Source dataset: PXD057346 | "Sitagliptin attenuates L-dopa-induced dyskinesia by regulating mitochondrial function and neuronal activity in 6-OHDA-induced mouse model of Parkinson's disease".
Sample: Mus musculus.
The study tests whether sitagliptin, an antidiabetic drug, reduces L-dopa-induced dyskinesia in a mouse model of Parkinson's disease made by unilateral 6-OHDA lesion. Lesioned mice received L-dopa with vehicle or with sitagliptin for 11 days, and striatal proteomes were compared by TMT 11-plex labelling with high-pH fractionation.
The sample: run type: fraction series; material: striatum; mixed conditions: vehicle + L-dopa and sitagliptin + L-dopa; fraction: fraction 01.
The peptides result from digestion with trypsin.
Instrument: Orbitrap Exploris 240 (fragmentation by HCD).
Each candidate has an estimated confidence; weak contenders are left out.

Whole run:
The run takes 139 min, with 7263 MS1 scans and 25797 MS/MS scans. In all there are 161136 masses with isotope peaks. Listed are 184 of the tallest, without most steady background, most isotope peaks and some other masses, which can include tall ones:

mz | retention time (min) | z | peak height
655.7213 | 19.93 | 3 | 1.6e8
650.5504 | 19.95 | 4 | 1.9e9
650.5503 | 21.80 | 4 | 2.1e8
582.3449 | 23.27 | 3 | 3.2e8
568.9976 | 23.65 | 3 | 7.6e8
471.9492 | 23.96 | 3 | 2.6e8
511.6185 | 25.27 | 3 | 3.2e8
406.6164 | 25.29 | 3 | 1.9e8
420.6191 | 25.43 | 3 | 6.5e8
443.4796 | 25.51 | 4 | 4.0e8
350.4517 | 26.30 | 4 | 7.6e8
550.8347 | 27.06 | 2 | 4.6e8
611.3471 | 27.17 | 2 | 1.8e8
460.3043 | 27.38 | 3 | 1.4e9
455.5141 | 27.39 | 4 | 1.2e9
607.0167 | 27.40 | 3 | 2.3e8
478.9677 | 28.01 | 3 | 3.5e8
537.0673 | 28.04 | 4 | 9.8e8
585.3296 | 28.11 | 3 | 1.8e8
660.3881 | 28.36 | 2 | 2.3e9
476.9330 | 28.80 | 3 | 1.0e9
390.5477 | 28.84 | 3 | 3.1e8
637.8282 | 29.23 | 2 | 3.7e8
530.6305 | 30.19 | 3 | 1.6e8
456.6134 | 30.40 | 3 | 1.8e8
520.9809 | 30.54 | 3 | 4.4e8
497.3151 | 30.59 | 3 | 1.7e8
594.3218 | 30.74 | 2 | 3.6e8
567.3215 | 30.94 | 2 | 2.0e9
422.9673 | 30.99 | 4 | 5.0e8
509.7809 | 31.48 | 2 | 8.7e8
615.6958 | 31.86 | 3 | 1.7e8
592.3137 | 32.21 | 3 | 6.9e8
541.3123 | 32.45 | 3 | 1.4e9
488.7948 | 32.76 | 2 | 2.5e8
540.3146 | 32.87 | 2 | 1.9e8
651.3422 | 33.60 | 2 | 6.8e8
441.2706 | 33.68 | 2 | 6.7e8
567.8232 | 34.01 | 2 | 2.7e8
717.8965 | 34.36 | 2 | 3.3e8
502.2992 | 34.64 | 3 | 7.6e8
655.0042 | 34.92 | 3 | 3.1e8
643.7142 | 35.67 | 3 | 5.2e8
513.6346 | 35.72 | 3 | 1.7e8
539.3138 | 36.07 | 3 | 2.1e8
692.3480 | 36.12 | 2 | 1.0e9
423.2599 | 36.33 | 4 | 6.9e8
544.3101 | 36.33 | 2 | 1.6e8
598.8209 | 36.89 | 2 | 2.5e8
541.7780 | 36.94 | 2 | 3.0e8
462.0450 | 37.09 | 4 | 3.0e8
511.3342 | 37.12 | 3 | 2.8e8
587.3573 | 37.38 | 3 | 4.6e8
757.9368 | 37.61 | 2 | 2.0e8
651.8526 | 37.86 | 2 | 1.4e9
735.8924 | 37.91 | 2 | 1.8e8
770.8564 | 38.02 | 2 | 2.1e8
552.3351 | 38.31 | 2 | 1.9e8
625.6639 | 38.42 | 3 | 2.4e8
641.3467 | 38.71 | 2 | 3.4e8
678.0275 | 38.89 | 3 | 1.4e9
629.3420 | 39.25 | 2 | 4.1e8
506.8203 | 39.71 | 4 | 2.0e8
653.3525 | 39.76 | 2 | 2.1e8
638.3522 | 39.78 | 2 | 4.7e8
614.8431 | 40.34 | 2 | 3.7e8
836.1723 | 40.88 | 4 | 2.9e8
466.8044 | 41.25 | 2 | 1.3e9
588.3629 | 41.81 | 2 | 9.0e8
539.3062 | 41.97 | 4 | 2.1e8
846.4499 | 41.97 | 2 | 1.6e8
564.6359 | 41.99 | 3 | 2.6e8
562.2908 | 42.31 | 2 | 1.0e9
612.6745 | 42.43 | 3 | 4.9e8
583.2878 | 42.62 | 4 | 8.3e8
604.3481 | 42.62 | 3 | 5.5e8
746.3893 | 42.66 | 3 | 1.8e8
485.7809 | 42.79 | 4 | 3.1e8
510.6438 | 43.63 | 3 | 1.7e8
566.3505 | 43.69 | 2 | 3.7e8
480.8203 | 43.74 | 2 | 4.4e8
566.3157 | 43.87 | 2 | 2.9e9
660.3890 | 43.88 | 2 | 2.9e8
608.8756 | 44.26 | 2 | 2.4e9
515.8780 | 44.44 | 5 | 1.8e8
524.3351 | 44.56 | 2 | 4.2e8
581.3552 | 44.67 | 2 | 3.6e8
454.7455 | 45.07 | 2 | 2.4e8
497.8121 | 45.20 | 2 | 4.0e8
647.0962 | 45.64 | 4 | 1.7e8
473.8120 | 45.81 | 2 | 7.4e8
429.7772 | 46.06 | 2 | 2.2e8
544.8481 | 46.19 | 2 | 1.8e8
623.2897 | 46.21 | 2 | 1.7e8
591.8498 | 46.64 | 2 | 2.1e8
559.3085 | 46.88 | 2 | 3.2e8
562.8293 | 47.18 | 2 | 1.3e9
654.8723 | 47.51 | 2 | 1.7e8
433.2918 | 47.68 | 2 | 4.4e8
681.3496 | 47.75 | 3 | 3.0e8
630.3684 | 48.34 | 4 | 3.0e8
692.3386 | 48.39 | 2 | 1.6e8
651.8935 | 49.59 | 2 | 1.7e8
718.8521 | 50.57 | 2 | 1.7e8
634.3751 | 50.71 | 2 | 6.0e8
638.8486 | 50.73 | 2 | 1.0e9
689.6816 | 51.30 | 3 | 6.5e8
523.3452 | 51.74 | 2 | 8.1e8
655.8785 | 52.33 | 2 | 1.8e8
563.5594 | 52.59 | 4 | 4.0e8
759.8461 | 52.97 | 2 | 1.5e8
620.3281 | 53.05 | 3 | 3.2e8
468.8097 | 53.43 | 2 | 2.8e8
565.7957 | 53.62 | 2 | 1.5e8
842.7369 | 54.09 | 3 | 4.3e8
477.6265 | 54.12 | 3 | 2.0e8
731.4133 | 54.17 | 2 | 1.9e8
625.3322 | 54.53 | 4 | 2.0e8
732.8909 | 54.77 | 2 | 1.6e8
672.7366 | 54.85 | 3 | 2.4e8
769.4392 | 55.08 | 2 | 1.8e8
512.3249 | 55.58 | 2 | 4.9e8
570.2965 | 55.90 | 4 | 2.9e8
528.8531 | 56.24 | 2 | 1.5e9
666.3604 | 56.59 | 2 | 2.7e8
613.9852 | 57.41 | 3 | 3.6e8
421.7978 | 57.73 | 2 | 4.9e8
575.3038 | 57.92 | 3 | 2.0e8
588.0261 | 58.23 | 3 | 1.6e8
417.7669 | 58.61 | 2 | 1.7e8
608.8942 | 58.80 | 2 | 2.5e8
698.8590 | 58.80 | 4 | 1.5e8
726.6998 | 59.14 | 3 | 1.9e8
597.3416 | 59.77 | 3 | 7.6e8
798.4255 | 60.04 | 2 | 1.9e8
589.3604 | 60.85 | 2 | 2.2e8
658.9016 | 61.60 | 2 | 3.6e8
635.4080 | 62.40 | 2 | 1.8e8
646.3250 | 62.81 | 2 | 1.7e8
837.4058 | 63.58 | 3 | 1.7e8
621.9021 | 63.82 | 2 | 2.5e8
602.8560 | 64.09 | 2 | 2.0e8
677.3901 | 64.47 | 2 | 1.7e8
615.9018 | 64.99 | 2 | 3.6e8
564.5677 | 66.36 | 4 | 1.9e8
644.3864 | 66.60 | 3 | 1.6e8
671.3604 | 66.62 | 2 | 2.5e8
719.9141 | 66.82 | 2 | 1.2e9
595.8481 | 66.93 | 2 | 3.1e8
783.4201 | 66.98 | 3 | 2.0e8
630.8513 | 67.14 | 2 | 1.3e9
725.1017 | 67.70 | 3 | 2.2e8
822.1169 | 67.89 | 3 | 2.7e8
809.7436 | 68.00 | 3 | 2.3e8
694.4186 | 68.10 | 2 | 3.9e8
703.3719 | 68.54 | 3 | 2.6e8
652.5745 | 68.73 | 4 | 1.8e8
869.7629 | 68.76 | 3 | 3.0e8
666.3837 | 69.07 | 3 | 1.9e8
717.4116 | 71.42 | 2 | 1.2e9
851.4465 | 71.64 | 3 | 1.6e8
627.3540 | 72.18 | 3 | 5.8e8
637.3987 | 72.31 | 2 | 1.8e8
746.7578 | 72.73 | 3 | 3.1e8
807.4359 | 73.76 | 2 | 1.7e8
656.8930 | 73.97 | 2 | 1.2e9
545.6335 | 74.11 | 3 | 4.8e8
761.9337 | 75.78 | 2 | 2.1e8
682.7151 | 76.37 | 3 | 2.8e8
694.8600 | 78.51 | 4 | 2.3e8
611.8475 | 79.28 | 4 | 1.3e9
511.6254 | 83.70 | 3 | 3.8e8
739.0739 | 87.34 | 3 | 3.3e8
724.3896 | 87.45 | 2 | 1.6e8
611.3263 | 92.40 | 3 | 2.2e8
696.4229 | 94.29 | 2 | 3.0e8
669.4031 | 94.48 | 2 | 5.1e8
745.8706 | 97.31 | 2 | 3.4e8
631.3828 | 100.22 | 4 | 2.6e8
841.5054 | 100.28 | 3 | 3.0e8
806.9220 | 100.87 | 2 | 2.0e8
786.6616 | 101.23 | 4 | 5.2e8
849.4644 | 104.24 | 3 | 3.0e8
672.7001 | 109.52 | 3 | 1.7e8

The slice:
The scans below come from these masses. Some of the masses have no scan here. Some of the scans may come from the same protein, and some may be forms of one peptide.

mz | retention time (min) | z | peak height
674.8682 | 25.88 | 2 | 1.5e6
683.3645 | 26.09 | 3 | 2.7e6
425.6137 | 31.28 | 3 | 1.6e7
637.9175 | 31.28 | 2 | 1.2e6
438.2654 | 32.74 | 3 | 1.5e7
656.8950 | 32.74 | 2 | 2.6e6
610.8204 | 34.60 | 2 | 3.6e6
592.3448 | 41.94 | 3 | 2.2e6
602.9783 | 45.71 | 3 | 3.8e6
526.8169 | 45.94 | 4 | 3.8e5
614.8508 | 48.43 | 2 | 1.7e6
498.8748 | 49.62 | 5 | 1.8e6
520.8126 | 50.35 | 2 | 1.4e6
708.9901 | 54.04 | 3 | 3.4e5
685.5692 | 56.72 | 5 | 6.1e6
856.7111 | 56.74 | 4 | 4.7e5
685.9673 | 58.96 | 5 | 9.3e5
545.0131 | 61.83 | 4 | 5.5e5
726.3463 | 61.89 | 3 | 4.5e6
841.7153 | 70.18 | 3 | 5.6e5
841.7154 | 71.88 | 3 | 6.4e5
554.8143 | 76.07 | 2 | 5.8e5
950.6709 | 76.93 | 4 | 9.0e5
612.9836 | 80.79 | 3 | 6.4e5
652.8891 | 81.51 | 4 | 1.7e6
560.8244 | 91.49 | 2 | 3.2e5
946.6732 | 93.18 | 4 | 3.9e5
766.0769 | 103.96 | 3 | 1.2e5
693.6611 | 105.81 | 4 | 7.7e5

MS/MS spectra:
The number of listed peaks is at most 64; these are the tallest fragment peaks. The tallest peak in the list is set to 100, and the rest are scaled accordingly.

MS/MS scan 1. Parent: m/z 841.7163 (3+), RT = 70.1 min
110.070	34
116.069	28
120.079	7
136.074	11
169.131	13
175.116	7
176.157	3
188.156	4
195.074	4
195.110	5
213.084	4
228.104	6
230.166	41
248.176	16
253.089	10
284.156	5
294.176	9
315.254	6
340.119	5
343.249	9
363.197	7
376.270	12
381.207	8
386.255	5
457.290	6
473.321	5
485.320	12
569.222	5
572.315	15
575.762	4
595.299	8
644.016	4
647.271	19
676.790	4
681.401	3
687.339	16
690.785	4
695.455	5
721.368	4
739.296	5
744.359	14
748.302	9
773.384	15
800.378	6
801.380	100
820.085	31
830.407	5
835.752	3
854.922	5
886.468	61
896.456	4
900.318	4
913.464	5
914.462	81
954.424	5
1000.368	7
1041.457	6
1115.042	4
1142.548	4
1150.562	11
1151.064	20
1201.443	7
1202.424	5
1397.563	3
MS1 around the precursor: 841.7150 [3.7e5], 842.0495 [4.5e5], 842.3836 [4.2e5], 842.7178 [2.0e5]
Interpretation: [TMT6plex]-LNDN[Deamidated]GGLPPVSVDTEESHDSNP (90%)
Peak annotations: 801.380 b6, 914.462 b7, 886.468 a7, 230.166 intact tag, 110.070 imm. H, 116.069 y1, 687.339 b4, 572.315 b3, 773.384 a6, 744.359 b5, 253.089 int. HD, 294.176 int. PPV, 343.249 b1, 748.302 y14-NH3++, 595.299 int. PPVSVD, 381.207 int. PPVS, 315.254 a1, 457.290 b2, 340.119 int. SHD, 569.222 y5, 195.110 int. PP, 284.156 int. PVS, 896.456 b7-H2O, 213.084 y2-NH3, 1397.563 y13-H2O

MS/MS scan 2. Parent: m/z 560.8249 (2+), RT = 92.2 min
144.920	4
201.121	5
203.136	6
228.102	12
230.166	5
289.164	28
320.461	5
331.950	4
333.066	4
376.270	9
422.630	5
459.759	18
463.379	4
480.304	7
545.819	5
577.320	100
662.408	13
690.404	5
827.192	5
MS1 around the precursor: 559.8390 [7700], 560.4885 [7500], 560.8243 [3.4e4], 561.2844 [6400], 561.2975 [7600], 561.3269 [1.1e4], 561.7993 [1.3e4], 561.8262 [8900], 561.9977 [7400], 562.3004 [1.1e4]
Interpretation: no reliable match

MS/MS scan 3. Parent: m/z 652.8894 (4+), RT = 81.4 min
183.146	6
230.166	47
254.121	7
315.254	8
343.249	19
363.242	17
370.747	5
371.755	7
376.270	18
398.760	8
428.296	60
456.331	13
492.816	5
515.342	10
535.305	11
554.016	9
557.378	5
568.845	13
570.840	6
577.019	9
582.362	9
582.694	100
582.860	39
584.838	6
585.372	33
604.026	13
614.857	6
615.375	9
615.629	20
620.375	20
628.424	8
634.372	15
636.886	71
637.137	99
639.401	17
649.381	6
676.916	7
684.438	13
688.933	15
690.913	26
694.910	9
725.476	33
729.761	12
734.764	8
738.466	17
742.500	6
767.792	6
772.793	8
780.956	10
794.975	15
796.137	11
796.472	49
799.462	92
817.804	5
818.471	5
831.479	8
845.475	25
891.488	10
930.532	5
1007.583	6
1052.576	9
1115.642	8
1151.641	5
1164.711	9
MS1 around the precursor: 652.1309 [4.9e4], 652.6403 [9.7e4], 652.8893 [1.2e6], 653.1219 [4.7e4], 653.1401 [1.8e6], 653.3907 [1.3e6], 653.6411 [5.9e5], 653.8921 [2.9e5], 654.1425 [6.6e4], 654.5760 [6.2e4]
Interpretation: none found

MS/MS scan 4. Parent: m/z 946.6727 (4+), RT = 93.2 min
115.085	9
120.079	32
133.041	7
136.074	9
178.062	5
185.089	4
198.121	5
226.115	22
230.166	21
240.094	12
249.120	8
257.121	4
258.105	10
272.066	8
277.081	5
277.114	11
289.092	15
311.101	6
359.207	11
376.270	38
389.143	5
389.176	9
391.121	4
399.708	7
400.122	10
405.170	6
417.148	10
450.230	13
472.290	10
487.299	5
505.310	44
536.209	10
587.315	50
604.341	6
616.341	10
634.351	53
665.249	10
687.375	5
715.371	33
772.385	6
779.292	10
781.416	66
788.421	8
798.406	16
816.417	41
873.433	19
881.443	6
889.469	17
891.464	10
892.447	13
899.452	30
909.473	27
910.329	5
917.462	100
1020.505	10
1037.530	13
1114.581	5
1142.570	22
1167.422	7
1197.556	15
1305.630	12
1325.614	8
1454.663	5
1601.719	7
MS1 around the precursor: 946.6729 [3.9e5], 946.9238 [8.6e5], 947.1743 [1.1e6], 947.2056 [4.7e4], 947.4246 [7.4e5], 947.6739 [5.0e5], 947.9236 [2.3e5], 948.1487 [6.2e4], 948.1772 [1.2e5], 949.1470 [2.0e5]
Interpretation: [TMT6plex]-ELDQTTPQYM[Oxidation]ENMEQVFEQC[Carbamidomethyl]QQFEEK[TMT6plex] (50%) or [TMT6plex]-ELDQTTPQYMENM[Oxidation]EQVFEQC[Carbamidomethyl]QQFEEK[TMT6plex] (50%)
These differ only in where the modification sits.
Peak annotations for the leading candidate: 917.462 b6, 781.416 y4, 634.351 y3, 587.315 b3, 505.310 y2, 816.417 b5, 376.270 y1, 715.371 b4, 120.079 imm. F, 899.452 b6-H2O, 909.473 y5, 1142.570 b8, 226.115 int. PQ, 230.166 intact tag, 889.469 a6, 798.406 b5-H2O, 1197.556 y7, 289.092 int. QC[Carbamidomethyl], 1037.530 y6, 892.447 y5-NH3, 240.094 int. EQ-H2O, 1305.630 b9, 277.114 int. FE, 359.207 b1, 779.292 int. PQYM[Oxidation]EN, 417.148 int. QC[Carbamidomethyl]Q, 616.341 y3-H2O, 536.209 int. PQYM[Oxidation], 472.290 b2, 258.105 int. EQ, 891.464 y5-H2O, 665.249 int. PQYM[Oxidation]E, 1020.505 y6-NH3, 389.176 int. PQY, 136.074 imm. Y, 788.421 a5, 249.120 int. FE-CO, 1325.614 y8, 133.041 imm. C(cam), 1601.719 y10, 311.101 int. YM[Oxidation], 405.170 int. FEQ, 487.299 y2-H2O, 1114.581 a8, 687.375 a4, 198.121 int. PQ-CO, 1454.663 y9, 277.081 int. M[Oxidation]E, 389.143 int. MEQ, 391.121 int. M[Oxidation]EN, 257.121 int. QQ

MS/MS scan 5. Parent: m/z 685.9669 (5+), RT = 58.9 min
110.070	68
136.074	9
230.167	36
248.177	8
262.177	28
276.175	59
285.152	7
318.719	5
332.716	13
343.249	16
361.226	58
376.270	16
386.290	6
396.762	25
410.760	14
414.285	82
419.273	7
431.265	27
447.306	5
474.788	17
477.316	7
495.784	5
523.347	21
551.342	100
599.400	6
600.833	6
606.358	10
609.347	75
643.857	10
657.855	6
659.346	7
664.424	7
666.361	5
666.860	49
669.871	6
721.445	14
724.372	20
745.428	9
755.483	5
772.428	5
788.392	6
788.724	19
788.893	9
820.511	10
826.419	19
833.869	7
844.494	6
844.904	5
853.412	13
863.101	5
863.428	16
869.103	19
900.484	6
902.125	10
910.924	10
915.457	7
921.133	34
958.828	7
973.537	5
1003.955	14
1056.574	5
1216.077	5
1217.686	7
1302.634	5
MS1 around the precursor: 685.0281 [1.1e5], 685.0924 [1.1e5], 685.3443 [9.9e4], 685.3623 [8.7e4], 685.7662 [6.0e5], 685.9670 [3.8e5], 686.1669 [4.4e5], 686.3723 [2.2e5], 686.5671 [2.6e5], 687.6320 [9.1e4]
Interpretation: [TMT6plex]-LAHLGVQIK[TMT6plex]GEDEEDN[Deamidated]NLEVRETK[TMT6plex] at M+1 (90%)
Peak annotations: 551.342 b3, 414.285 b2, 609.347 y8++, 110.070 imm. H, 276.175 b3++, 361.226 b5++, 666.860 y9++, 230.167 intact tag, 921.133 y20+++, 431.265 y5++, 523.347 a3, 724.372 y10++, 826.419 y17+++, 788.724 y16+++, 869.103 y18+++, 474.788 b7++, 343.249 b1, 376.270 y1, 721.445 b5, 1003.955 y15++, 410.760 b6++, 853.412 y12++, 332.716 b4++, 902.125 y19+++, 820.511 b6, 606.358 y3, 910.924 y13++, 788.893 y11++, 745.428 y4-NH3, 477.316 y2, 664.424 b4, 958.828 y21+++, 285.152 int. GVQ, 659.346 int. K[TMT6plex]GED, 1217.686 y8, 386.290 a2, 844.494 y5-NH3, 657.855 y9-H2O++, 599.400 int. QIK[TMT6plex], 600.833 y8-NH3++, 973.537 y6-NH3, 844.904 y12-NH3++, 495.784 y6++

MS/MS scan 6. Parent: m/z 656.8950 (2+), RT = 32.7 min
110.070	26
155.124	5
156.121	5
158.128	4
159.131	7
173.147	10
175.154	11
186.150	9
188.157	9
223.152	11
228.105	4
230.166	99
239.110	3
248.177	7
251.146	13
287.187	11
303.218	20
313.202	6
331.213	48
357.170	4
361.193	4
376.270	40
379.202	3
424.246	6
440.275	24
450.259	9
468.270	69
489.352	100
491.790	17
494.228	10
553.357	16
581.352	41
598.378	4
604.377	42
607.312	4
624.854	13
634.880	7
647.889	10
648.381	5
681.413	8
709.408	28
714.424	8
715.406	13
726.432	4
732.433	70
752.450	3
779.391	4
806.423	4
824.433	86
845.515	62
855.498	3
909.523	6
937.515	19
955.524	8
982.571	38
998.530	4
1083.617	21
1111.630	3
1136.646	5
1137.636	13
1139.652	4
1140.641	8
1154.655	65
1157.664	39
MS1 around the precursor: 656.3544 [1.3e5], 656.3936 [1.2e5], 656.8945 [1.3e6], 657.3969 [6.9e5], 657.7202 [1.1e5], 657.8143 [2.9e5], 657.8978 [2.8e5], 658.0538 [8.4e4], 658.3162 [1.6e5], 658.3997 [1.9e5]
Interpretation: [TMT6plex]-THLQDLK[TMT6plex] (99%)
Peak annotations: 489.352 y2, 230.166 intact tag, 824.433 b5, 732.433 y4, 468.270 b2, 845.515 y5, 331.213 b1, 604.377 y3, 581.352 b3, 376.270 y1, 982.571 y6, 709.408 b4, 110.070 imm. H, 440.275 a2, 303.218 a1, 937.515 b6, 491.790 y6++, 553.357 a3, 715.406 y4-NH3, 251.146 int. HL, 223.152 int. HL-CO, 647.889 prec-H2O++, 494.228 int. HLQD, 450.259 b2-H2O, 714.424 y4-H2O, 681.413 a4, 909.523 a6, 648.381 prec-NH3++, 806.423 b5-H2O, 357.170 int. LQD, 379.202 int. HLQ

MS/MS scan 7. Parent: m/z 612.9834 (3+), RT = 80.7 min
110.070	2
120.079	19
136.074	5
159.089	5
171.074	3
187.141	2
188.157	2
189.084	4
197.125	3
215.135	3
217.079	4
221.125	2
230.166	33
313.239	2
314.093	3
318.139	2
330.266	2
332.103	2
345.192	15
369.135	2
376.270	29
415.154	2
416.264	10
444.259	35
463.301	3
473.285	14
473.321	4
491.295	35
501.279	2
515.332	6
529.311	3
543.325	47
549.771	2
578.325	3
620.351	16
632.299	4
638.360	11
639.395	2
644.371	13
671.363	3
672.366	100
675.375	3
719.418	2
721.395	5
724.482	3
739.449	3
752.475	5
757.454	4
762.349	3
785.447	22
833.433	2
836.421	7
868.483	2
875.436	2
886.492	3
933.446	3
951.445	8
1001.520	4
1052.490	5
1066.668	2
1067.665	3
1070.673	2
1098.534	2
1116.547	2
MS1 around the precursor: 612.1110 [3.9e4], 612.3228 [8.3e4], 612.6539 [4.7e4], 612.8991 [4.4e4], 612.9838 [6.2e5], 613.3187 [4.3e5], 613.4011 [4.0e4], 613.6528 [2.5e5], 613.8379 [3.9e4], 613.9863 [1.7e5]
Interpretation: [TMT6plex]-DVVELTDDT[Dehydrated]FDK[TMT6plex] (70%) or [TMT6plex]-DVVELTDDTFD[Dehydrated]K[TMT6plex] (10%) or [TMT6plex]-DVVELTDD[Dehydrated]TFDK[TMT6plex] (10%)
These differ only in where the modification sits.
Peak annotations for the leading candidate: 672.366 b4, 543.325 b3, 444.259 b2, 491.295 y2, 230.166 intact tag, 376.270 y1, 785.447 b5, 120.079 imm. F, 620.351 y3-H2O, 345.192 b1, 473.285 y2-H2O, 644.371 a4, 638.360 y3, 416.264 a2, 951.445 y6, 836.421 y5, 515.332 a3, 721.395 y4, 1052.490 y7, 757.454 a5, 217.079 int. TD, 1001.520 b7, 189.084 int. TD-CO, 886.492 b6, 215.135 int. LT, 197.125 int. LT-H2O, 314.093 int. DDT[Dehydrated], 332.103 int. TDD, 868.483 b6-H2O, 1098.534 b8-H2O, 187.141 int. LT-CO, 1116.547 b8

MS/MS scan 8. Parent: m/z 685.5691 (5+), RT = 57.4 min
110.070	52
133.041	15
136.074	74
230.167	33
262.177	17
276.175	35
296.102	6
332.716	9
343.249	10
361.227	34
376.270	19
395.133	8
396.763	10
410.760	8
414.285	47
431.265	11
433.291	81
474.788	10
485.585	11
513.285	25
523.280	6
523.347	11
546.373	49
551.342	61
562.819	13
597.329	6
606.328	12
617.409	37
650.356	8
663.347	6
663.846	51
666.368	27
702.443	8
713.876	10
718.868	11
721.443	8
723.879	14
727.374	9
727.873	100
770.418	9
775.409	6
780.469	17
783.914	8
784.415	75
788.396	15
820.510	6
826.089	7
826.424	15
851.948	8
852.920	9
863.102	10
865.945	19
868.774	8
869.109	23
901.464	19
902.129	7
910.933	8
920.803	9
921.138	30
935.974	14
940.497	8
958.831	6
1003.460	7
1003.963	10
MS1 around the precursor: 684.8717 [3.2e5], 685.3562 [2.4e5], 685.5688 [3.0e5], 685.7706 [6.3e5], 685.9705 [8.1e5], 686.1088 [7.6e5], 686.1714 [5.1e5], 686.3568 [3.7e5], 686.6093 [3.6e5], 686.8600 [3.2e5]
Interpretation: [TMT6plex]-LAHLGVQIK[TMT6plex]GEDEEDNNLEVRETK[TMT6plex] (99%)
Peak annotations: 551.342 b3, 110.070 imm. H, 414.285 b2, 276.175 b3++, 361.227 b5++, 230.167 intact tag, 921.138 y20+++ isotope, 666.368 y9++, 869.109 y18+++ isotope, 376.270 y1, 826.424 y17+++ isotope, 788.396 y16+++, 723.879 y10++, 431.265 y5++, 523.347 a3, 343.249 b1, 1003.963 y15++ isotope, 474.788 b7++, 920.803 y20+++, 332.716 b4++, 852.920 y12++, 721.443 b5, 868.774 y18+++, 410.760 b6++, 1003.460 y15++, 826.089 y17+++, 820.510 b6

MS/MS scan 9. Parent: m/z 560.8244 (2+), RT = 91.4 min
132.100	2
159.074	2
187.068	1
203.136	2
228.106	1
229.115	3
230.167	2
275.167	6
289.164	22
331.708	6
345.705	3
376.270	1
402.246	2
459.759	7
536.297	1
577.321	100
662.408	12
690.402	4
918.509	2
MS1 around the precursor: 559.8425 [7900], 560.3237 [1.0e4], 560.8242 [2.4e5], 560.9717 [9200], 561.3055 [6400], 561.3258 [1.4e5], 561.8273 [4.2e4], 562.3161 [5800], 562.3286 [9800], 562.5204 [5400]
Interpretation: [TMT6plex]-ID[Dehydrated]HILDAL (85%) or something else (15%)
Peak annotations: 577.321 b3, 662.408 a4, 459.759 b6++, 690.402 b4, 229.115 int. LD, 345.705 b4++, 230.167 intact tag, 918.509 b6, 159.074 int. DA-CO, 132.100 y1, 203.136 y2, 402.246 b5++, 187.068 int. DA

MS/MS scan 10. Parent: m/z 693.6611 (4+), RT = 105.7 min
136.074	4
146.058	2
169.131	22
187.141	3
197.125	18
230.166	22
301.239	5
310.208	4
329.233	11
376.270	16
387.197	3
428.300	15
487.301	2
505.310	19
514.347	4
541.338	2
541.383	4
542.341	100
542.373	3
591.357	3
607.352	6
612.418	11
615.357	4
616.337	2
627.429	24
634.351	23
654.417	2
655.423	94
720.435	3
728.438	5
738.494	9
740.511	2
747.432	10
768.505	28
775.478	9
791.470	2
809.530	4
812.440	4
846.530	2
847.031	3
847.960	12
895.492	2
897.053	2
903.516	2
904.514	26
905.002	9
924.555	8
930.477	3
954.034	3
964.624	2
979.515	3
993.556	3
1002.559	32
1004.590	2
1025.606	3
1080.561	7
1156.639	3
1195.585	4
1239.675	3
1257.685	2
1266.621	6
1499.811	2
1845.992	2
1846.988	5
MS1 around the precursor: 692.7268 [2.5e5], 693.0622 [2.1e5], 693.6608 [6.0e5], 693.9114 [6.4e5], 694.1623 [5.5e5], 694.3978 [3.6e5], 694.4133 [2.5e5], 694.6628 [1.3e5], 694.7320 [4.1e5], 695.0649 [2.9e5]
Interpretation: [TMT6plex]-VVNIIPVIAK[TMT6plex]ADTMTLEEK[TMT6plex] (99%)
Peak annotations: 542.341 b3, 655.423 b4, 1002.559 y14++, 768.505 b5, 627.429 a4, 634.351 y3, 230.166 intact tag, 169.131 int. PV-CO, 505.310 y2, 197.125 int. PV, 376.270 y1, 428.300 b2, 847.960 y11++, 329.233 b1, 747.432 y4, 738.494 int. PVIAK[TMT6plex], 1080.561 y7, 1266.621 y9, 301.239 a1, 812.440 y10++, 514.347 a3, 1195.585 y8, 615.357 int. AK[TMT6plex]AD, 310.208 int. IPV, 809.530 int. PVIAK[TMT6plex]A, 993.556 y14-H2O++, 954.034 y13++, 979.515 y6, 847.031 b12++ isotope, 740.511 a5, 964.624 b7, 846.530 b12++, 616.337 y3-H2O, 1004.590 b15-NH3++, 487.301 y2-H2O, 897.053 b13++, 895.492 y12-H2O++

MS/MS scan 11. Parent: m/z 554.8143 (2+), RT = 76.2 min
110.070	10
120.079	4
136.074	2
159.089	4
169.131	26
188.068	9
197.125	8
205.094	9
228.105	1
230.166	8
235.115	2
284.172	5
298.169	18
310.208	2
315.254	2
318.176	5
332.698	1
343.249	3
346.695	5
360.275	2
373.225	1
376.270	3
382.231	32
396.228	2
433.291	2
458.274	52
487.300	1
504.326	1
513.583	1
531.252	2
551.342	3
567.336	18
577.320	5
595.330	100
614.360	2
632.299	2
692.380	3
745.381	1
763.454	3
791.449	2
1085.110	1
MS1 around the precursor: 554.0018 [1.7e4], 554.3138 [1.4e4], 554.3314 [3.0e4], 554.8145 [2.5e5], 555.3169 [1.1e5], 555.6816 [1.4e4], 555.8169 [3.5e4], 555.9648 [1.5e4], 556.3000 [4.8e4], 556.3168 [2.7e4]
Interpretation: [TMT6plex]-LDHPVLW (99%)
Peak annotations: 595.330 b3, 458.274 b2, 169.131 int. PV-CO, 567.336 a3, 110.070 imm. H, 205.094 y1, 197.125 int. PV, 230.166 intact tag, 318.176 y2, 346.695 b4++, 577.320 b3-H2O, 159.089 imm. W, 763.454 a5, 343.249 b1, 692.380 b4, 396.228 b5++, 791.449 b5, 315.254 a1, 235.115 int. HP, 310.208 int. PVL

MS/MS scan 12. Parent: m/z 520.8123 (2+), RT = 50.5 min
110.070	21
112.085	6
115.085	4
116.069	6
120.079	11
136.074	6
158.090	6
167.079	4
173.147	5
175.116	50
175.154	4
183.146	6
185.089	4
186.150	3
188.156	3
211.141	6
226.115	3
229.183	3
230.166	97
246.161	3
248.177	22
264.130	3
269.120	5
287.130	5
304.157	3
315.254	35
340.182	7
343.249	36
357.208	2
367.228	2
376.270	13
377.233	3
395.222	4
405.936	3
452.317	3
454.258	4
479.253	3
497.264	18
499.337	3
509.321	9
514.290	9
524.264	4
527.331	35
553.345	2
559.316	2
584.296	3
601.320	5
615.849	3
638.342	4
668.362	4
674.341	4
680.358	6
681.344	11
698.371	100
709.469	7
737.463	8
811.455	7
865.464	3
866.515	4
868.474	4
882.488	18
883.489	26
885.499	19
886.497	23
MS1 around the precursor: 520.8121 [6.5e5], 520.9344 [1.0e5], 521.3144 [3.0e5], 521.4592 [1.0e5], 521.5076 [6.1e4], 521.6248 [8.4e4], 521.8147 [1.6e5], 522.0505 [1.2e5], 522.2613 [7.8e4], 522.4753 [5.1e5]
Interpretation: [TMT6plex]-IPSPLER (90%) or [TMT6plex]-LPSPIER (10%)
Mass alone cannot separate the I and L versions.
Peak annotations for the leading candidate: 698.371 y6, 230.166 intact tag, 175.116 y1, 343.249 b1, 315.254 a1, 527.331 b3, 497.264 y4-NH3, 681.344 y6-NH3, 514.290 y4, 509.321 b3-H2O, 737.463 b5, 709.469 a5, 340.182 int. PLE, 183.146 int. PL-CO, 158.090 y1-NH3, 112.085 imm. R-NH3, 211.141 int. PL, 680.358 y6-H2O, 287.130 y2-NH3, 601.320 y5, 524.264 int. PSPLE, 395.222 int. PSPL, 185.089 int. PS, 167.079 int. PS-H2O, 499.337 a3, 584.296 y5-NH3, 304.157 y2

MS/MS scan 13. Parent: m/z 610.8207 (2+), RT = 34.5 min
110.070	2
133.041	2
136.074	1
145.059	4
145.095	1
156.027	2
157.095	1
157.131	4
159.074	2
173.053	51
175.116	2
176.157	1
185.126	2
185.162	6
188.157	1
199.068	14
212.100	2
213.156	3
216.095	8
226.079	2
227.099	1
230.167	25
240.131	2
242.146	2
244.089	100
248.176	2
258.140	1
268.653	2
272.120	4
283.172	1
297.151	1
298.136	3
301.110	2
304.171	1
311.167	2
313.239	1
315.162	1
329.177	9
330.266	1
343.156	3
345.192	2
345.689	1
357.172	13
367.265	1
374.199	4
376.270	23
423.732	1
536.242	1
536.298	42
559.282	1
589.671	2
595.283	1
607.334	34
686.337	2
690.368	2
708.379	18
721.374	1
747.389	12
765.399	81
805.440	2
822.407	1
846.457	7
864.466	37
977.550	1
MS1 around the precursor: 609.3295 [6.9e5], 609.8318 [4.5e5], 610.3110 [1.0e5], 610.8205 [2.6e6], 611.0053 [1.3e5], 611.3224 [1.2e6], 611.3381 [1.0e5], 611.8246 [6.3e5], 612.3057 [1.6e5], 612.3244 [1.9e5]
Interpretation: DGAIVGTAC[Carbamidomethyl]K[TMT6plex] (99%)
Peak annotations: 244.089 b3, 765.399 y5, 173.053 b2, 536.298 y2, 864.466 y6, 607.334 y3, 230.167 intact tag, 376.270 y1, 708.379 y4, 357.172 b4, 747.389 y5-H2O, 329.177 a4, 216.095 a3, 846.457 y6-H2O, 185.162 int. IV-CO, 374.199 y5-H2O++, 157.131 int. AI-CO, 145.059 a2, 213.156 int. IV, 242.146 int. GAI, 133.041 imm. C(cam), 185.126 int. AI, 690.368 y4-H2O, 226.079 b3-H2O, 240.131 int. VGT-H2O, 159.074 int. GT, 157.095 int. VG, 258.140 int. VGT, 977.550 y7, 423.732 y6-H2O++

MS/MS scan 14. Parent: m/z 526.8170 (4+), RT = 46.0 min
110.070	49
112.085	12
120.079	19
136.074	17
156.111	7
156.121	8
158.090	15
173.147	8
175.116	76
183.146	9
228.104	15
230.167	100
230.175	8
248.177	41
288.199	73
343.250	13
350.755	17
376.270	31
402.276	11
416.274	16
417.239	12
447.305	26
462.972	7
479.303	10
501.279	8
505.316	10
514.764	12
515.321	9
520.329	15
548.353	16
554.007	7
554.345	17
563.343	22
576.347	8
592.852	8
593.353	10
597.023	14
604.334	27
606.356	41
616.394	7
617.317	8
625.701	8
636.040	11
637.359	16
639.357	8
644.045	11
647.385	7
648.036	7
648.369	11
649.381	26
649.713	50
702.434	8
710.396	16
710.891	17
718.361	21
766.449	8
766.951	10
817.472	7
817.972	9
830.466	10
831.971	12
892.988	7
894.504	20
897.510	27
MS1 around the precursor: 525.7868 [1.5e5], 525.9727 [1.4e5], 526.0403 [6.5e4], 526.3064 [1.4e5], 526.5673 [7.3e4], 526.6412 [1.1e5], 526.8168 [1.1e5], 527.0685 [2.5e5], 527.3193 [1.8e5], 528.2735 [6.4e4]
Interpretation: [TMT6plex]-LK[TMT6plex]MPTK[TMT6plex]TAEELR (99%)
Peak annotations: 230.167 intact tag, 175.116 y1, 288.199 y2, 606.356 b10+++, 563.343 b9+++, 718.361 y6, 350.755 b2++, 637.359 y9++, 416.274 b3++, 158.090 y1-NH3, 520.329 b8+++, 343.250 b1, 417.239 y3, 112.085 imm. R-NH3, 644.045 b11+++, 515.321 b5++, 617.317 y5, 462.972 b6+++

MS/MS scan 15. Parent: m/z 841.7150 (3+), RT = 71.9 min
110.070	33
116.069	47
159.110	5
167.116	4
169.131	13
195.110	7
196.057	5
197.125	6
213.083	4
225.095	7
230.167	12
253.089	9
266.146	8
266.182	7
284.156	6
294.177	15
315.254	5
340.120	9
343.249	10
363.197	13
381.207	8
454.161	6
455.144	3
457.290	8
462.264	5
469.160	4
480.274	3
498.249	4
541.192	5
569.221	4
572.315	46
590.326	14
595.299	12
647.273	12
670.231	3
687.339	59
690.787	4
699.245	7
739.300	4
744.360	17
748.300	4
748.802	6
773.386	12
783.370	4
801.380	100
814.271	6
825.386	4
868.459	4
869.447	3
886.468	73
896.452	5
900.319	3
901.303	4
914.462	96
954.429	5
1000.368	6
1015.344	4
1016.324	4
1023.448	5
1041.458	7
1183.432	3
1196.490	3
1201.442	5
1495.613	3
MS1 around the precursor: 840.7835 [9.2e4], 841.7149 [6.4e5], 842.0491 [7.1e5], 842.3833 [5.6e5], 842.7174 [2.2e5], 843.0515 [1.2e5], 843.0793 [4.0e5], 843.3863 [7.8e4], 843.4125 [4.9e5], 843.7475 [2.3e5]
Same precursor as scan 1, but 2 min later. Shared peaks include that scan's b2, b3, b4, b5, b6, b7, y1 and y5.
Interpretation: [TMT6plex]-LNDN[Deamidated]GGLPPVSVDTEESHDSNP (90%)
Peak annotations: 801.380 b6, 914.462 b7, 886.468 a7, 687.339 b4, 116.069 y1, 572.315 b3, 110.070 imm. H, 744.360 b5, 294.177 int. PPV, 169.131 int. PV-CO, 230.167 intact tag, 773.386 a6, 595.299 int. PPVSVD, 343.249 b1, 253.089 int. HD, 340.120 int. SHD, 381.207 int. PPVS, 457.290 b2, 266.146 int. PVS-H2O, 195.110 int. PP, 225.095 int. SH, 284.156 int. PVS, 748.802 y14-NH3++ isotope, 454.161 int. HDSN, 197.125 int. PV, 896.452 b7-H2O, 315.254 a1, 783.370 b6-H2O, 213.083 y2-NH3, 748.300 y14-NH3++, 167.116 int. PP-CO, 469.160 int. ESHD, 498.249 int. PVSVD, 569.221 y5, 480.274 int. PPVSV

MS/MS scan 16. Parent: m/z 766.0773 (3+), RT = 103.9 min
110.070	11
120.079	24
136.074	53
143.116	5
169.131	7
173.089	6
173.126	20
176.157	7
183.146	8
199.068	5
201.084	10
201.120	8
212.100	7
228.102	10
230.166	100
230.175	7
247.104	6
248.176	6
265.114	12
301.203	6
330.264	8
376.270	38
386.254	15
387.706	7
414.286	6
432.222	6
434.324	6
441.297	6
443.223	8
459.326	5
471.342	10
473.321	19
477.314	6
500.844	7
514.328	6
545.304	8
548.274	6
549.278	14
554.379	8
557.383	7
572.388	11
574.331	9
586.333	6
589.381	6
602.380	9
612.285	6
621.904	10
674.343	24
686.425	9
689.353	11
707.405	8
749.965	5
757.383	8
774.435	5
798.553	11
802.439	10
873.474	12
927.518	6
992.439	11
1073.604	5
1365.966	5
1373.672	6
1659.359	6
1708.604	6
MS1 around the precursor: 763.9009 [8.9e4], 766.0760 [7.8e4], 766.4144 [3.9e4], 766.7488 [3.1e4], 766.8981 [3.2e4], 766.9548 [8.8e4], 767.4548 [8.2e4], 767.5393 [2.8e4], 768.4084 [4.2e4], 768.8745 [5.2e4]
Interpretation: unknown

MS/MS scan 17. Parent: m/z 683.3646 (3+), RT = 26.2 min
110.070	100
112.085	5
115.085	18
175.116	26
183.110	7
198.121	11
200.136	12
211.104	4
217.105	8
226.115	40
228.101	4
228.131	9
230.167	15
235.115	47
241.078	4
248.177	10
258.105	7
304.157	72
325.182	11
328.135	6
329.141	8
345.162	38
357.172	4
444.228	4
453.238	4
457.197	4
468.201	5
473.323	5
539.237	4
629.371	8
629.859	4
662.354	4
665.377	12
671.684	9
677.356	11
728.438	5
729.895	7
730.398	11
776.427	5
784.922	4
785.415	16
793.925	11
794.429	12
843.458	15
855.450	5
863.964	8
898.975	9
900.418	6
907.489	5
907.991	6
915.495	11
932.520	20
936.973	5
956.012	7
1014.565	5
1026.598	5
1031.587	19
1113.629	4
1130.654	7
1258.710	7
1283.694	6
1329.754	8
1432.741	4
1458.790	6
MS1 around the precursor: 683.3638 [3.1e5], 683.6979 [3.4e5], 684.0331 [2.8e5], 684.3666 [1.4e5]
Interpretation: HPQVQEAQVVGVK[TMT6plex]DER (99%)
Peak annotations: 110.070 imm. H, 304.157 y2, 235.115 b2, 226.115 int. PQ, 345.162 b3-H2O, 175.116 y1, 932.520 y6, 1031.587 y7, 785.415 y12-NH3++, 230.167 intact tag, 843.458 y13++, 665.377 y10++, 794.429 y12++ isotope, 200.136 int. QV-CO, 730.398 y11++ isotope, 325.182 int. PQV, 915.495 y6-NH3, 793.925 y12++, 677.356 prec-H2O+++, 198.121 int. PQ-CO, 228.131 int. QV, 898.975 y14-NH3++, 629.371 int. GVK[TMT6plex]D, 329.141 int. QEA, 1329.754 y10, 217.105 b2-H2O, 863.964 b14-H2O++, 1130.654 y8, 729.895 y11++, 258.105 int. QE, 1258.710 y9, 956.012 y15++, 907.991 y14++ isotope, 1458.790 y11, 900.418 b8-H2O, 907.489 y14++, 112.085 imm. R-NH3, 1014.565 y7-NH3, 776.427 y4, 457.197 int. QEAQ, 629.859 y9++, 784.922 y12-H2O++, 357.172 int. VQE, 444.228 b4-H2O, 453.238 int. PQVQ, 1113.629 y8-NH3

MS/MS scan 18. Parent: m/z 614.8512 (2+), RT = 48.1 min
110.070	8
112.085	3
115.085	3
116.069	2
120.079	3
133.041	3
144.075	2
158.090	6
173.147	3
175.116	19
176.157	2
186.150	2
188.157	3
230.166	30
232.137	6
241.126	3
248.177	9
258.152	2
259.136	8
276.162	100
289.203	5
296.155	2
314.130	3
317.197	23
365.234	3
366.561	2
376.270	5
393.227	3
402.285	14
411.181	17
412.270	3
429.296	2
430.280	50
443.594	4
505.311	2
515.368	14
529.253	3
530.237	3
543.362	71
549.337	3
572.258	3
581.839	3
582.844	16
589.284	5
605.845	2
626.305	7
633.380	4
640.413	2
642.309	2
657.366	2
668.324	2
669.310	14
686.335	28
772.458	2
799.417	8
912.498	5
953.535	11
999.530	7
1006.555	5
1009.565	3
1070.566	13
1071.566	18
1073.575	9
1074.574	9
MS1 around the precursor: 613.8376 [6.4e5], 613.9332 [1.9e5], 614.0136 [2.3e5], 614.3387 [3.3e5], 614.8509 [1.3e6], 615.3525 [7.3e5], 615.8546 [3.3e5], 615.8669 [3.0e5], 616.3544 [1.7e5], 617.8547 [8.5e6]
Interpretation: [TMT6plex]-SLLPPTDTR (99%)
Peak annotations: 276.162 y2, 543.362 b3, 430.280 b2, 230.166 intact tag, 686.335 y6, 317.197 b1, 175.116 y1, 411.181 int. PPTD, 402.285 a2, 515.368 a3, 669.310 y6-NH3, 953.535 b7, 799.417 y7, 259.136 y2-NH3, 158.090 y1-NH3, 289.203 a1, 912.498 y8, 589.284 y5, 112.085 imm. R-NH3, 412.270 b2-H2O, 314.130 int. PTD, 572.258 y5-NH3, 668.324 y6-H2O, 296.155 int. PPT, 258.152 y2-H2O, 605.845 prec-H2O++, 640.413 b4

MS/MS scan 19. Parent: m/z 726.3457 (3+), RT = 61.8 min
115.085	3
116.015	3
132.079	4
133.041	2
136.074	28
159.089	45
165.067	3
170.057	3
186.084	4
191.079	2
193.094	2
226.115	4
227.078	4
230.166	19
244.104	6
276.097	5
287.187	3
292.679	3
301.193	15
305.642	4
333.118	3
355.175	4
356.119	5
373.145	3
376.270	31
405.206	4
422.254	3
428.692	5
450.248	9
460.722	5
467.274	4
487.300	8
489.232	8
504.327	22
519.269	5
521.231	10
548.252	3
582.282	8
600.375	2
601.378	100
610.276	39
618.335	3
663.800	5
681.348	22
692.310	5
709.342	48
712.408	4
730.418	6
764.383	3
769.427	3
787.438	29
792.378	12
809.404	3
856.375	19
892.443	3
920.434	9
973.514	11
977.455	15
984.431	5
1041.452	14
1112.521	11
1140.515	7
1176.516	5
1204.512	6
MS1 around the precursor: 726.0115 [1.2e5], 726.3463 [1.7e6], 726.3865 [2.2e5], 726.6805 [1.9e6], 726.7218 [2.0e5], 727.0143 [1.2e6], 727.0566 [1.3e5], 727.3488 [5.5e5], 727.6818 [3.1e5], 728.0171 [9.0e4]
Interpretation: [TMT6plex]-GYC[Carbamidomethyl]VM[Oxidation]QGYWGEPQK[TMT6plex] (99%)
Peak annotations: 601.378 y3, 709.342 b4, 159.089 imm. W, 610.276 b3, 376.270 y1, 787.438 y5, 136.074 imm. Y, 681.348 a4, 504.327 y2, 230.166 intact tag, 856.375 b5, 301.193 y3++, 977.455 b7-CH4SO, 1041.452 b7, 792.378 b5-CH4SO, 973.514 y6, 450.248 b2, 920.434 b6-CH4SO, 582.282 a3, 487.300 y2-NH3, 1140.515 b8-CH4SO, 1204.512 b8, 730.418 y4, 244.104 int. WG, 1176.516 a8, 984.431 b6, 276.097 int. M[Oxidation]Q, 712.408 y4-H2O, 226.115 int. PQ, 186.084 int. QG, 292.679 y3-NH3++, 422.254 a2, 333.118 int. M[Oxidation]QG, 373.145 int. WGE, 287.187 b1, 769.427 y5-H2O, 133.041 imm. C(cam)

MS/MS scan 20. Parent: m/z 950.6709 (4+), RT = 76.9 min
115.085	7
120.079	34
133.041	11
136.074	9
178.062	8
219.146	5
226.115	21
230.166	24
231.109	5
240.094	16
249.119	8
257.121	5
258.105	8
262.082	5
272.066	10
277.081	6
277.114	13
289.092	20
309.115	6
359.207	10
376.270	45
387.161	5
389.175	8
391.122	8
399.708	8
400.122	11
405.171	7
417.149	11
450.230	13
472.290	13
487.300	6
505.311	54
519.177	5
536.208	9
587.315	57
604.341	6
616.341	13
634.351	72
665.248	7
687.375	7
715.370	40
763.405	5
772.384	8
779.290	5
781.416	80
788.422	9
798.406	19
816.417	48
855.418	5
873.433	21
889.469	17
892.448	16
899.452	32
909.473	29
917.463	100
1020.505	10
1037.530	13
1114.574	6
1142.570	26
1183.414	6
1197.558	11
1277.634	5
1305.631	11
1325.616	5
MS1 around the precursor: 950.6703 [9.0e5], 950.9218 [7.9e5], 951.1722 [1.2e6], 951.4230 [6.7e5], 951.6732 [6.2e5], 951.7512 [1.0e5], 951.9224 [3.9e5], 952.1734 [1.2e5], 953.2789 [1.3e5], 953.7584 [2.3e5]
Interpretation: [TMT6plex]-ELDQTTPQYM[Oxidation]ENM[Oxidation]EQVFEQC[Carbamidomethyl]QQFEEK[TMT6plex] (99%)
Peak annotations: 917.463 b6, 781.416 y4, 634.351 y3, 587.315 b3, 505.311 y2, 816.417 b5, 376.270 y1, 715.370 b4, 120.079 imm. F, 899.452 b6-H2O, 909.473 y5, 1142.570 b8, 230.166 intact tag, 226.115 int. PQ, 289.092 int. QC[Carbamidomethyl], 798.406 b5-H2O, 889.469 a6, 240.094 int. EQ-H2O, 892.448 y5-NH3, 616.341 y3-H2O, 1037.530 y6, 277.114 int. FE, 472.290 b2, 1305.631 b9, 1197.558 y7, 417.149 int. QC[Carbamidomethyl]Q, 133.041 imm. C(cam), 359.207 b1, 1020.505 y6-NH3, 136.074 imm. Y, 536.208 int. PQYM[Oxidation], 788.422 a5, 389.175 int. PQY, 391.122 int. M[Oxidation]EN, 249.119 int. FE-CO, 258.105 int. EQ, 405.171 int. FEQ, 665.248 int. PQYM[Oxidation]E, 687.375 a4, 277.081 int. M[Oxidation]E, 1114.574 a8, 487.300 y2-H2O, 763.405 y4-H2O, 262.082 int. NM[Oxidation], 257.121 int. QQ, 387.161 int. FEQ-H2O, 779.290 int. PQYM[Oxidation]EN, 1277.634 a9, 519.177 int. NM[Oxidation]EQ, 1325.616 y8

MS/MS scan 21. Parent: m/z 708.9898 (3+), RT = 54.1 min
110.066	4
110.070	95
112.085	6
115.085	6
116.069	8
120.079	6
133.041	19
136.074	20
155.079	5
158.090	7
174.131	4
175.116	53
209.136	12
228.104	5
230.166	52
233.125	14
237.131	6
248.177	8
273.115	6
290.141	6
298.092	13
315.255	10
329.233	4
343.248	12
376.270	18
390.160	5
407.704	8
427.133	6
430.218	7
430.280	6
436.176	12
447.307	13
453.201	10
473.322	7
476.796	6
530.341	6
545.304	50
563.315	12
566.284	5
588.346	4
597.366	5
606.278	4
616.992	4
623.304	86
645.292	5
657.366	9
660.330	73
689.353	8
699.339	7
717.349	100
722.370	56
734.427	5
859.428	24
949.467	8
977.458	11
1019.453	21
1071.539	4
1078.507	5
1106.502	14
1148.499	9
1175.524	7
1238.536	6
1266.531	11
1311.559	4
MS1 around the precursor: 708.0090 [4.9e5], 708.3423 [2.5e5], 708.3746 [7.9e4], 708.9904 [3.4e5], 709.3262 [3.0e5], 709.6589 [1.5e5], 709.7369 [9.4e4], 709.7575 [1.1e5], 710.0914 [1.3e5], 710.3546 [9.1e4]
Interpretation: [TMT6plex]-ISDN[Deamidated]GPYEC[Carbamidomethyl]HVGIYDR (99%)
Peak annotations: 717.349 b5, 110.070 imm. H, 623.304 y5, 660.330 b4, 722.370 y6, 175.116 y1, 230.166 intact tag, 545.304 b3, 859.428 y7, 1019.453 y8, 136.074 imm. Y, 133.041 imm. C(cam), 1106.502 b8, 298.092 int. C[Carbamidomethyl]H, 209.136 int. HV-CO, 343.248 b1, 436.176 y3-NH3, 977.458 b7, 1266.531 b9, 315.255 a1, 453.201 y3, 1148.499 y9, 689.353 a5, 949.467 a7, 699.339 b5-H2O, 158.090 y1-NH3, 430.218 y7++, 1238.536 a9, 290.141 y2, 273.115 y2-NH3, 237.131 int. HV, 427.133 int. EC[Carbamidomethyl]H, 430.280 b2, 112.085 imm. R-NH3, 566.284 y4, 390.160 int. PYE, 1078.507 a8, 155.079 int. GP, 1311.559 y10, 606.278 y5-NH3

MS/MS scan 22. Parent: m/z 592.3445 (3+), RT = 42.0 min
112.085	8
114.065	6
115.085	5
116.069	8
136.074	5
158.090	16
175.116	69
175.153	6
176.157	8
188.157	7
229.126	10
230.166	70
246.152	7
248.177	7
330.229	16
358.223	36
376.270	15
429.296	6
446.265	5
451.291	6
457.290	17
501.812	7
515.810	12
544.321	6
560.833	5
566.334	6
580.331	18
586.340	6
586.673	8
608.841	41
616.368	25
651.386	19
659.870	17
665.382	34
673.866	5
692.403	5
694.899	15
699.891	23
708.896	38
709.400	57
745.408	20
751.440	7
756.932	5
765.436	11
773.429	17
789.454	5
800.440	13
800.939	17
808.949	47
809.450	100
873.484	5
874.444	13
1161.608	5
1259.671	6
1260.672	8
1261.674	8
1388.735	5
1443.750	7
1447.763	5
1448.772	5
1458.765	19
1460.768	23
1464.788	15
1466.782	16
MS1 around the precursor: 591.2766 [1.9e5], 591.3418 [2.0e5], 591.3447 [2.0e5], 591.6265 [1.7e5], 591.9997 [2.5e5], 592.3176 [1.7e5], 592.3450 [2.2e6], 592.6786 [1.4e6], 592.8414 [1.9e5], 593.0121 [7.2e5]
Interpretation: [TMT6plex]-QVSK[TMT6plex]EEGLSLAR (99%)
Peak annotations: 230.166 intact tag, 175.116 y1, 709.400 y11++, 608.841 b7++, 708.896 b9++, 358.223 b1, 665.382 b8++, 616.368 y6, 699.891 b9-H2O++, 745.408 y7, 580.331 b6++, 659.870 y10++, 457.290 b2, 330.229 a1, 158.090 y1-NH3, 874.444 y8, 515.810 b5++, 765.436 b10++, 229.126 y2-NH3, 586.673 prec-NH3+++, 112.085 imm. R-NH3, 246.152 y2, 451.291 b4++, 429.296 a2, 544.321 b3, 586.340 prec-H2O+++, 446.265 y4, 756.932 b10-NH3++

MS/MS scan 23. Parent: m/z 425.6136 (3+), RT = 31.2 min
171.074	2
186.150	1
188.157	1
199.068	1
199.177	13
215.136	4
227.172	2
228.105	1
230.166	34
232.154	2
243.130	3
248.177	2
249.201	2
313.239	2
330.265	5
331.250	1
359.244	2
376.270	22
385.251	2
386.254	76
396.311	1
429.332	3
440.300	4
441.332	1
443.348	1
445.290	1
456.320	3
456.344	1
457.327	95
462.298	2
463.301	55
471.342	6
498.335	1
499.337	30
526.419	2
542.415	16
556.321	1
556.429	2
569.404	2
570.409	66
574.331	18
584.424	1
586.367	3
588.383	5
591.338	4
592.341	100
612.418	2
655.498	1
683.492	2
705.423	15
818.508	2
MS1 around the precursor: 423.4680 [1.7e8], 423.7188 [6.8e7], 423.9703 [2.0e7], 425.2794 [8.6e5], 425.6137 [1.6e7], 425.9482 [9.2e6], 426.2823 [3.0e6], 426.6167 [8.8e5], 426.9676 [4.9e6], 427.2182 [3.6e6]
Interpretation: VK[TMT6plex]LIESK[TMT6plex] (99%)
Peak annotations: 592.341 y3, 457.327 b2, 570.409 b3, 463.301 y2, 230.166 intact tag, 376.270 y1, 574.331 y3-H2O, 542.415 a3, 705.423 y4, 199.177 int. LI-CO, 471.342 int. K[TMT6plex]L, 588.383 y6++, 440.300 b2-NH3, 215.136 int. IE-CO, 243.130 int. IE, 429.332 a2, 232.154 y2++, 227.172 int. LI, 683.492 b4, 359.244 y1-NH3, 818.508 y5, 584.424 int. K[TMT6plex]LI, 655.498 a4, 443.348 int. K[TMT6plex]L-CO, 445.290 y2-H2O

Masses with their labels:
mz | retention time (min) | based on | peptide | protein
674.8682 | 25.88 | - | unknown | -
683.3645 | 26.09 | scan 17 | HPQVQEAQVVGVK[TMT6plex]DER | Acsf2
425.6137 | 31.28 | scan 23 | VK[TMT6plex]LIESK[TMT6plex] | Txn (or a close relative)
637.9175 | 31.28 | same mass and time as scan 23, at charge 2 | VK[TMT6plex]LIESK[TMT6plex] | Txn (or a close relative)
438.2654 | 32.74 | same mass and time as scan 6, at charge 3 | [TMT6plex]-THLQDLK[TMT6plex] | Septin3 (or a close relative)
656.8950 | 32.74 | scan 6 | [TMT6plex]-THLQDLK[TMT6plex] | Septin3 (or a close relative)
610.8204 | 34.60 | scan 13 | DGAIVGTAC[Carbamidomethyl]K[TMT6plex] | Coro7
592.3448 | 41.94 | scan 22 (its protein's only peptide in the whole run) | [TMT6plex]-QVSK[TMT6plex]EEGLSLAR | Rit1 (rests on one peptide)
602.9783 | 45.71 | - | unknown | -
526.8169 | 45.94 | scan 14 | [TMT6plex]-LK[TMT6plex]MPTK[TMT6plex]TAEELR | Acsf2
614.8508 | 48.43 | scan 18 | [TMT6plex]-SLLPPTDTR | Osbpl3
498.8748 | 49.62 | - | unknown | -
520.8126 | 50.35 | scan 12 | [TMT6plex]-IPSPLER | Osbpl3 (or a close relative)
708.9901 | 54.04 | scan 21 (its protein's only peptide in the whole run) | [TMT6plex]-ISDN[Deamidated]GPYEC[Carbamidomethyl]HVGIYDR | Igsf21 (rests on one peptide)
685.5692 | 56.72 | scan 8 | [TMT6plex]-LAHLGVQIK[TMT6plex]GEDEEDNNLEVRETK[TMT6plex] | Rpn1
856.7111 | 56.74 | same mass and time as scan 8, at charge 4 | [TMT6plex]-LAHLGVQIK[TMT6plex]GEDEEDNNLEVRETK[TMT6plex] | Rpn1
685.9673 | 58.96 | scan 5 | [TMT6plex]-LAHLGVQIK[TMT6plex]GEDEEDN[Deamidated]NLEVRETK[TMT6plex] at M+1 | Rpn1
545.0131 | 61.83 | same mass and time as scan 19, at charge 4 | [TMT6plex]-GYC[Carbamidomethyl]VM[Oxidation]QGYWGEPQK[TMT6plex] | Acsf2
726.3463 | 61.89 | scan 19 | [TMT6plex]-GYC[Carbamidomethyl]VM[Oxidation]QGYWGEPQK[TMT6plex] | Acsf2
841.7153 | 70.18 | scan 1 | [TMT6plex]-LNDN[Deamidated]GGLPPVSVDTEESHDSNP | Septin3
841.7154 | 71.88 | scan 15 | [TMT6plex]-LNDN[Deamidated]GGLPPVSVDTEESHDSNP | Septin3
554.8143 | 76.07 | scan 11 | [TMT6plex]-LDHPVLW | Osbpl3
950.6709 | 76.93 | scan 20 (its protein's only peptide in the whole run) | [TMT6plex]-ELDQTTPQYM[Oxidation]ENM[Oxidation]EQVFEQC[Carbamidomethyl]QQFEEK[TMT6plex] | Pacsin2 (rests on one peptide)
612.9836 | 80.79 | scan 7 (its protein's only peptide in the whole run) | [TMT6plex]-DVVELTDDT[Dehydrated]FDK[TMT6plex] (site uncertain) | Pdia6 (rests on one peptide)
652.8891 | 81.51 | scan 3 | unknown | -
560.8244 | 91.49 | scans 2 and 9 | [TMT6plex]-ID[Dehydrated]HILDAL | Rpn1
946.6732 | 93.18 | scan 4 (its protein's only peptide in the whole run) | [TMT6plex]-ELDQTTPQYM[Oxidation]ENMEQVFEQC[Carbamidomethyl]QQFEEK[TMT6plex] (site uncertain) | Pacsin2 (rests on one peptide)
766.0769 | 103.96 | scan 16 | unknown | -
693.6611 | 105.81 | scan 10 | [TMT6plex]-VVNIIPVIAK[TMT6plex]ADTMTLEEK[TMT6plex] | Septin3

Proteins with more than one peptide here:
- Scans 1, 6, 10 and 15: 3 peptides of Neuronal-specific septin-3 (Septin3, Q9Z1S5). These scans cover residues 199-217, 307-313 and 329-350 of its 350 residues. 1 of the peptides could also come from a close relative.
- Scans 5, 8 and 9: 2 peptides of Dolichyl-diphosphooligosaccharide--protein glycosyltransferase subunit 1 (Rpn1, Q91YQ5). These scans cover residues 82-105 and 601-608 of its 608 residues.
- Scans 11, 12 and 18: 3 peptides of Oxysterol-binding protein-related protein 3 (Osbpl3, Q9DBS9). These scans cover residues 543-549, 769-777 and 849-855 of its 855 residues. 1 of the peptides could also come from a close relative.
- Scans 14, 17 and 19: 3 peptides of Medium-chain acyl-CoA ligase ACSF2, mitochondrial (Acsf2, Q8VCW8). These scans cover residues 291-302, 465-478 and 532-547 of its 615 residues.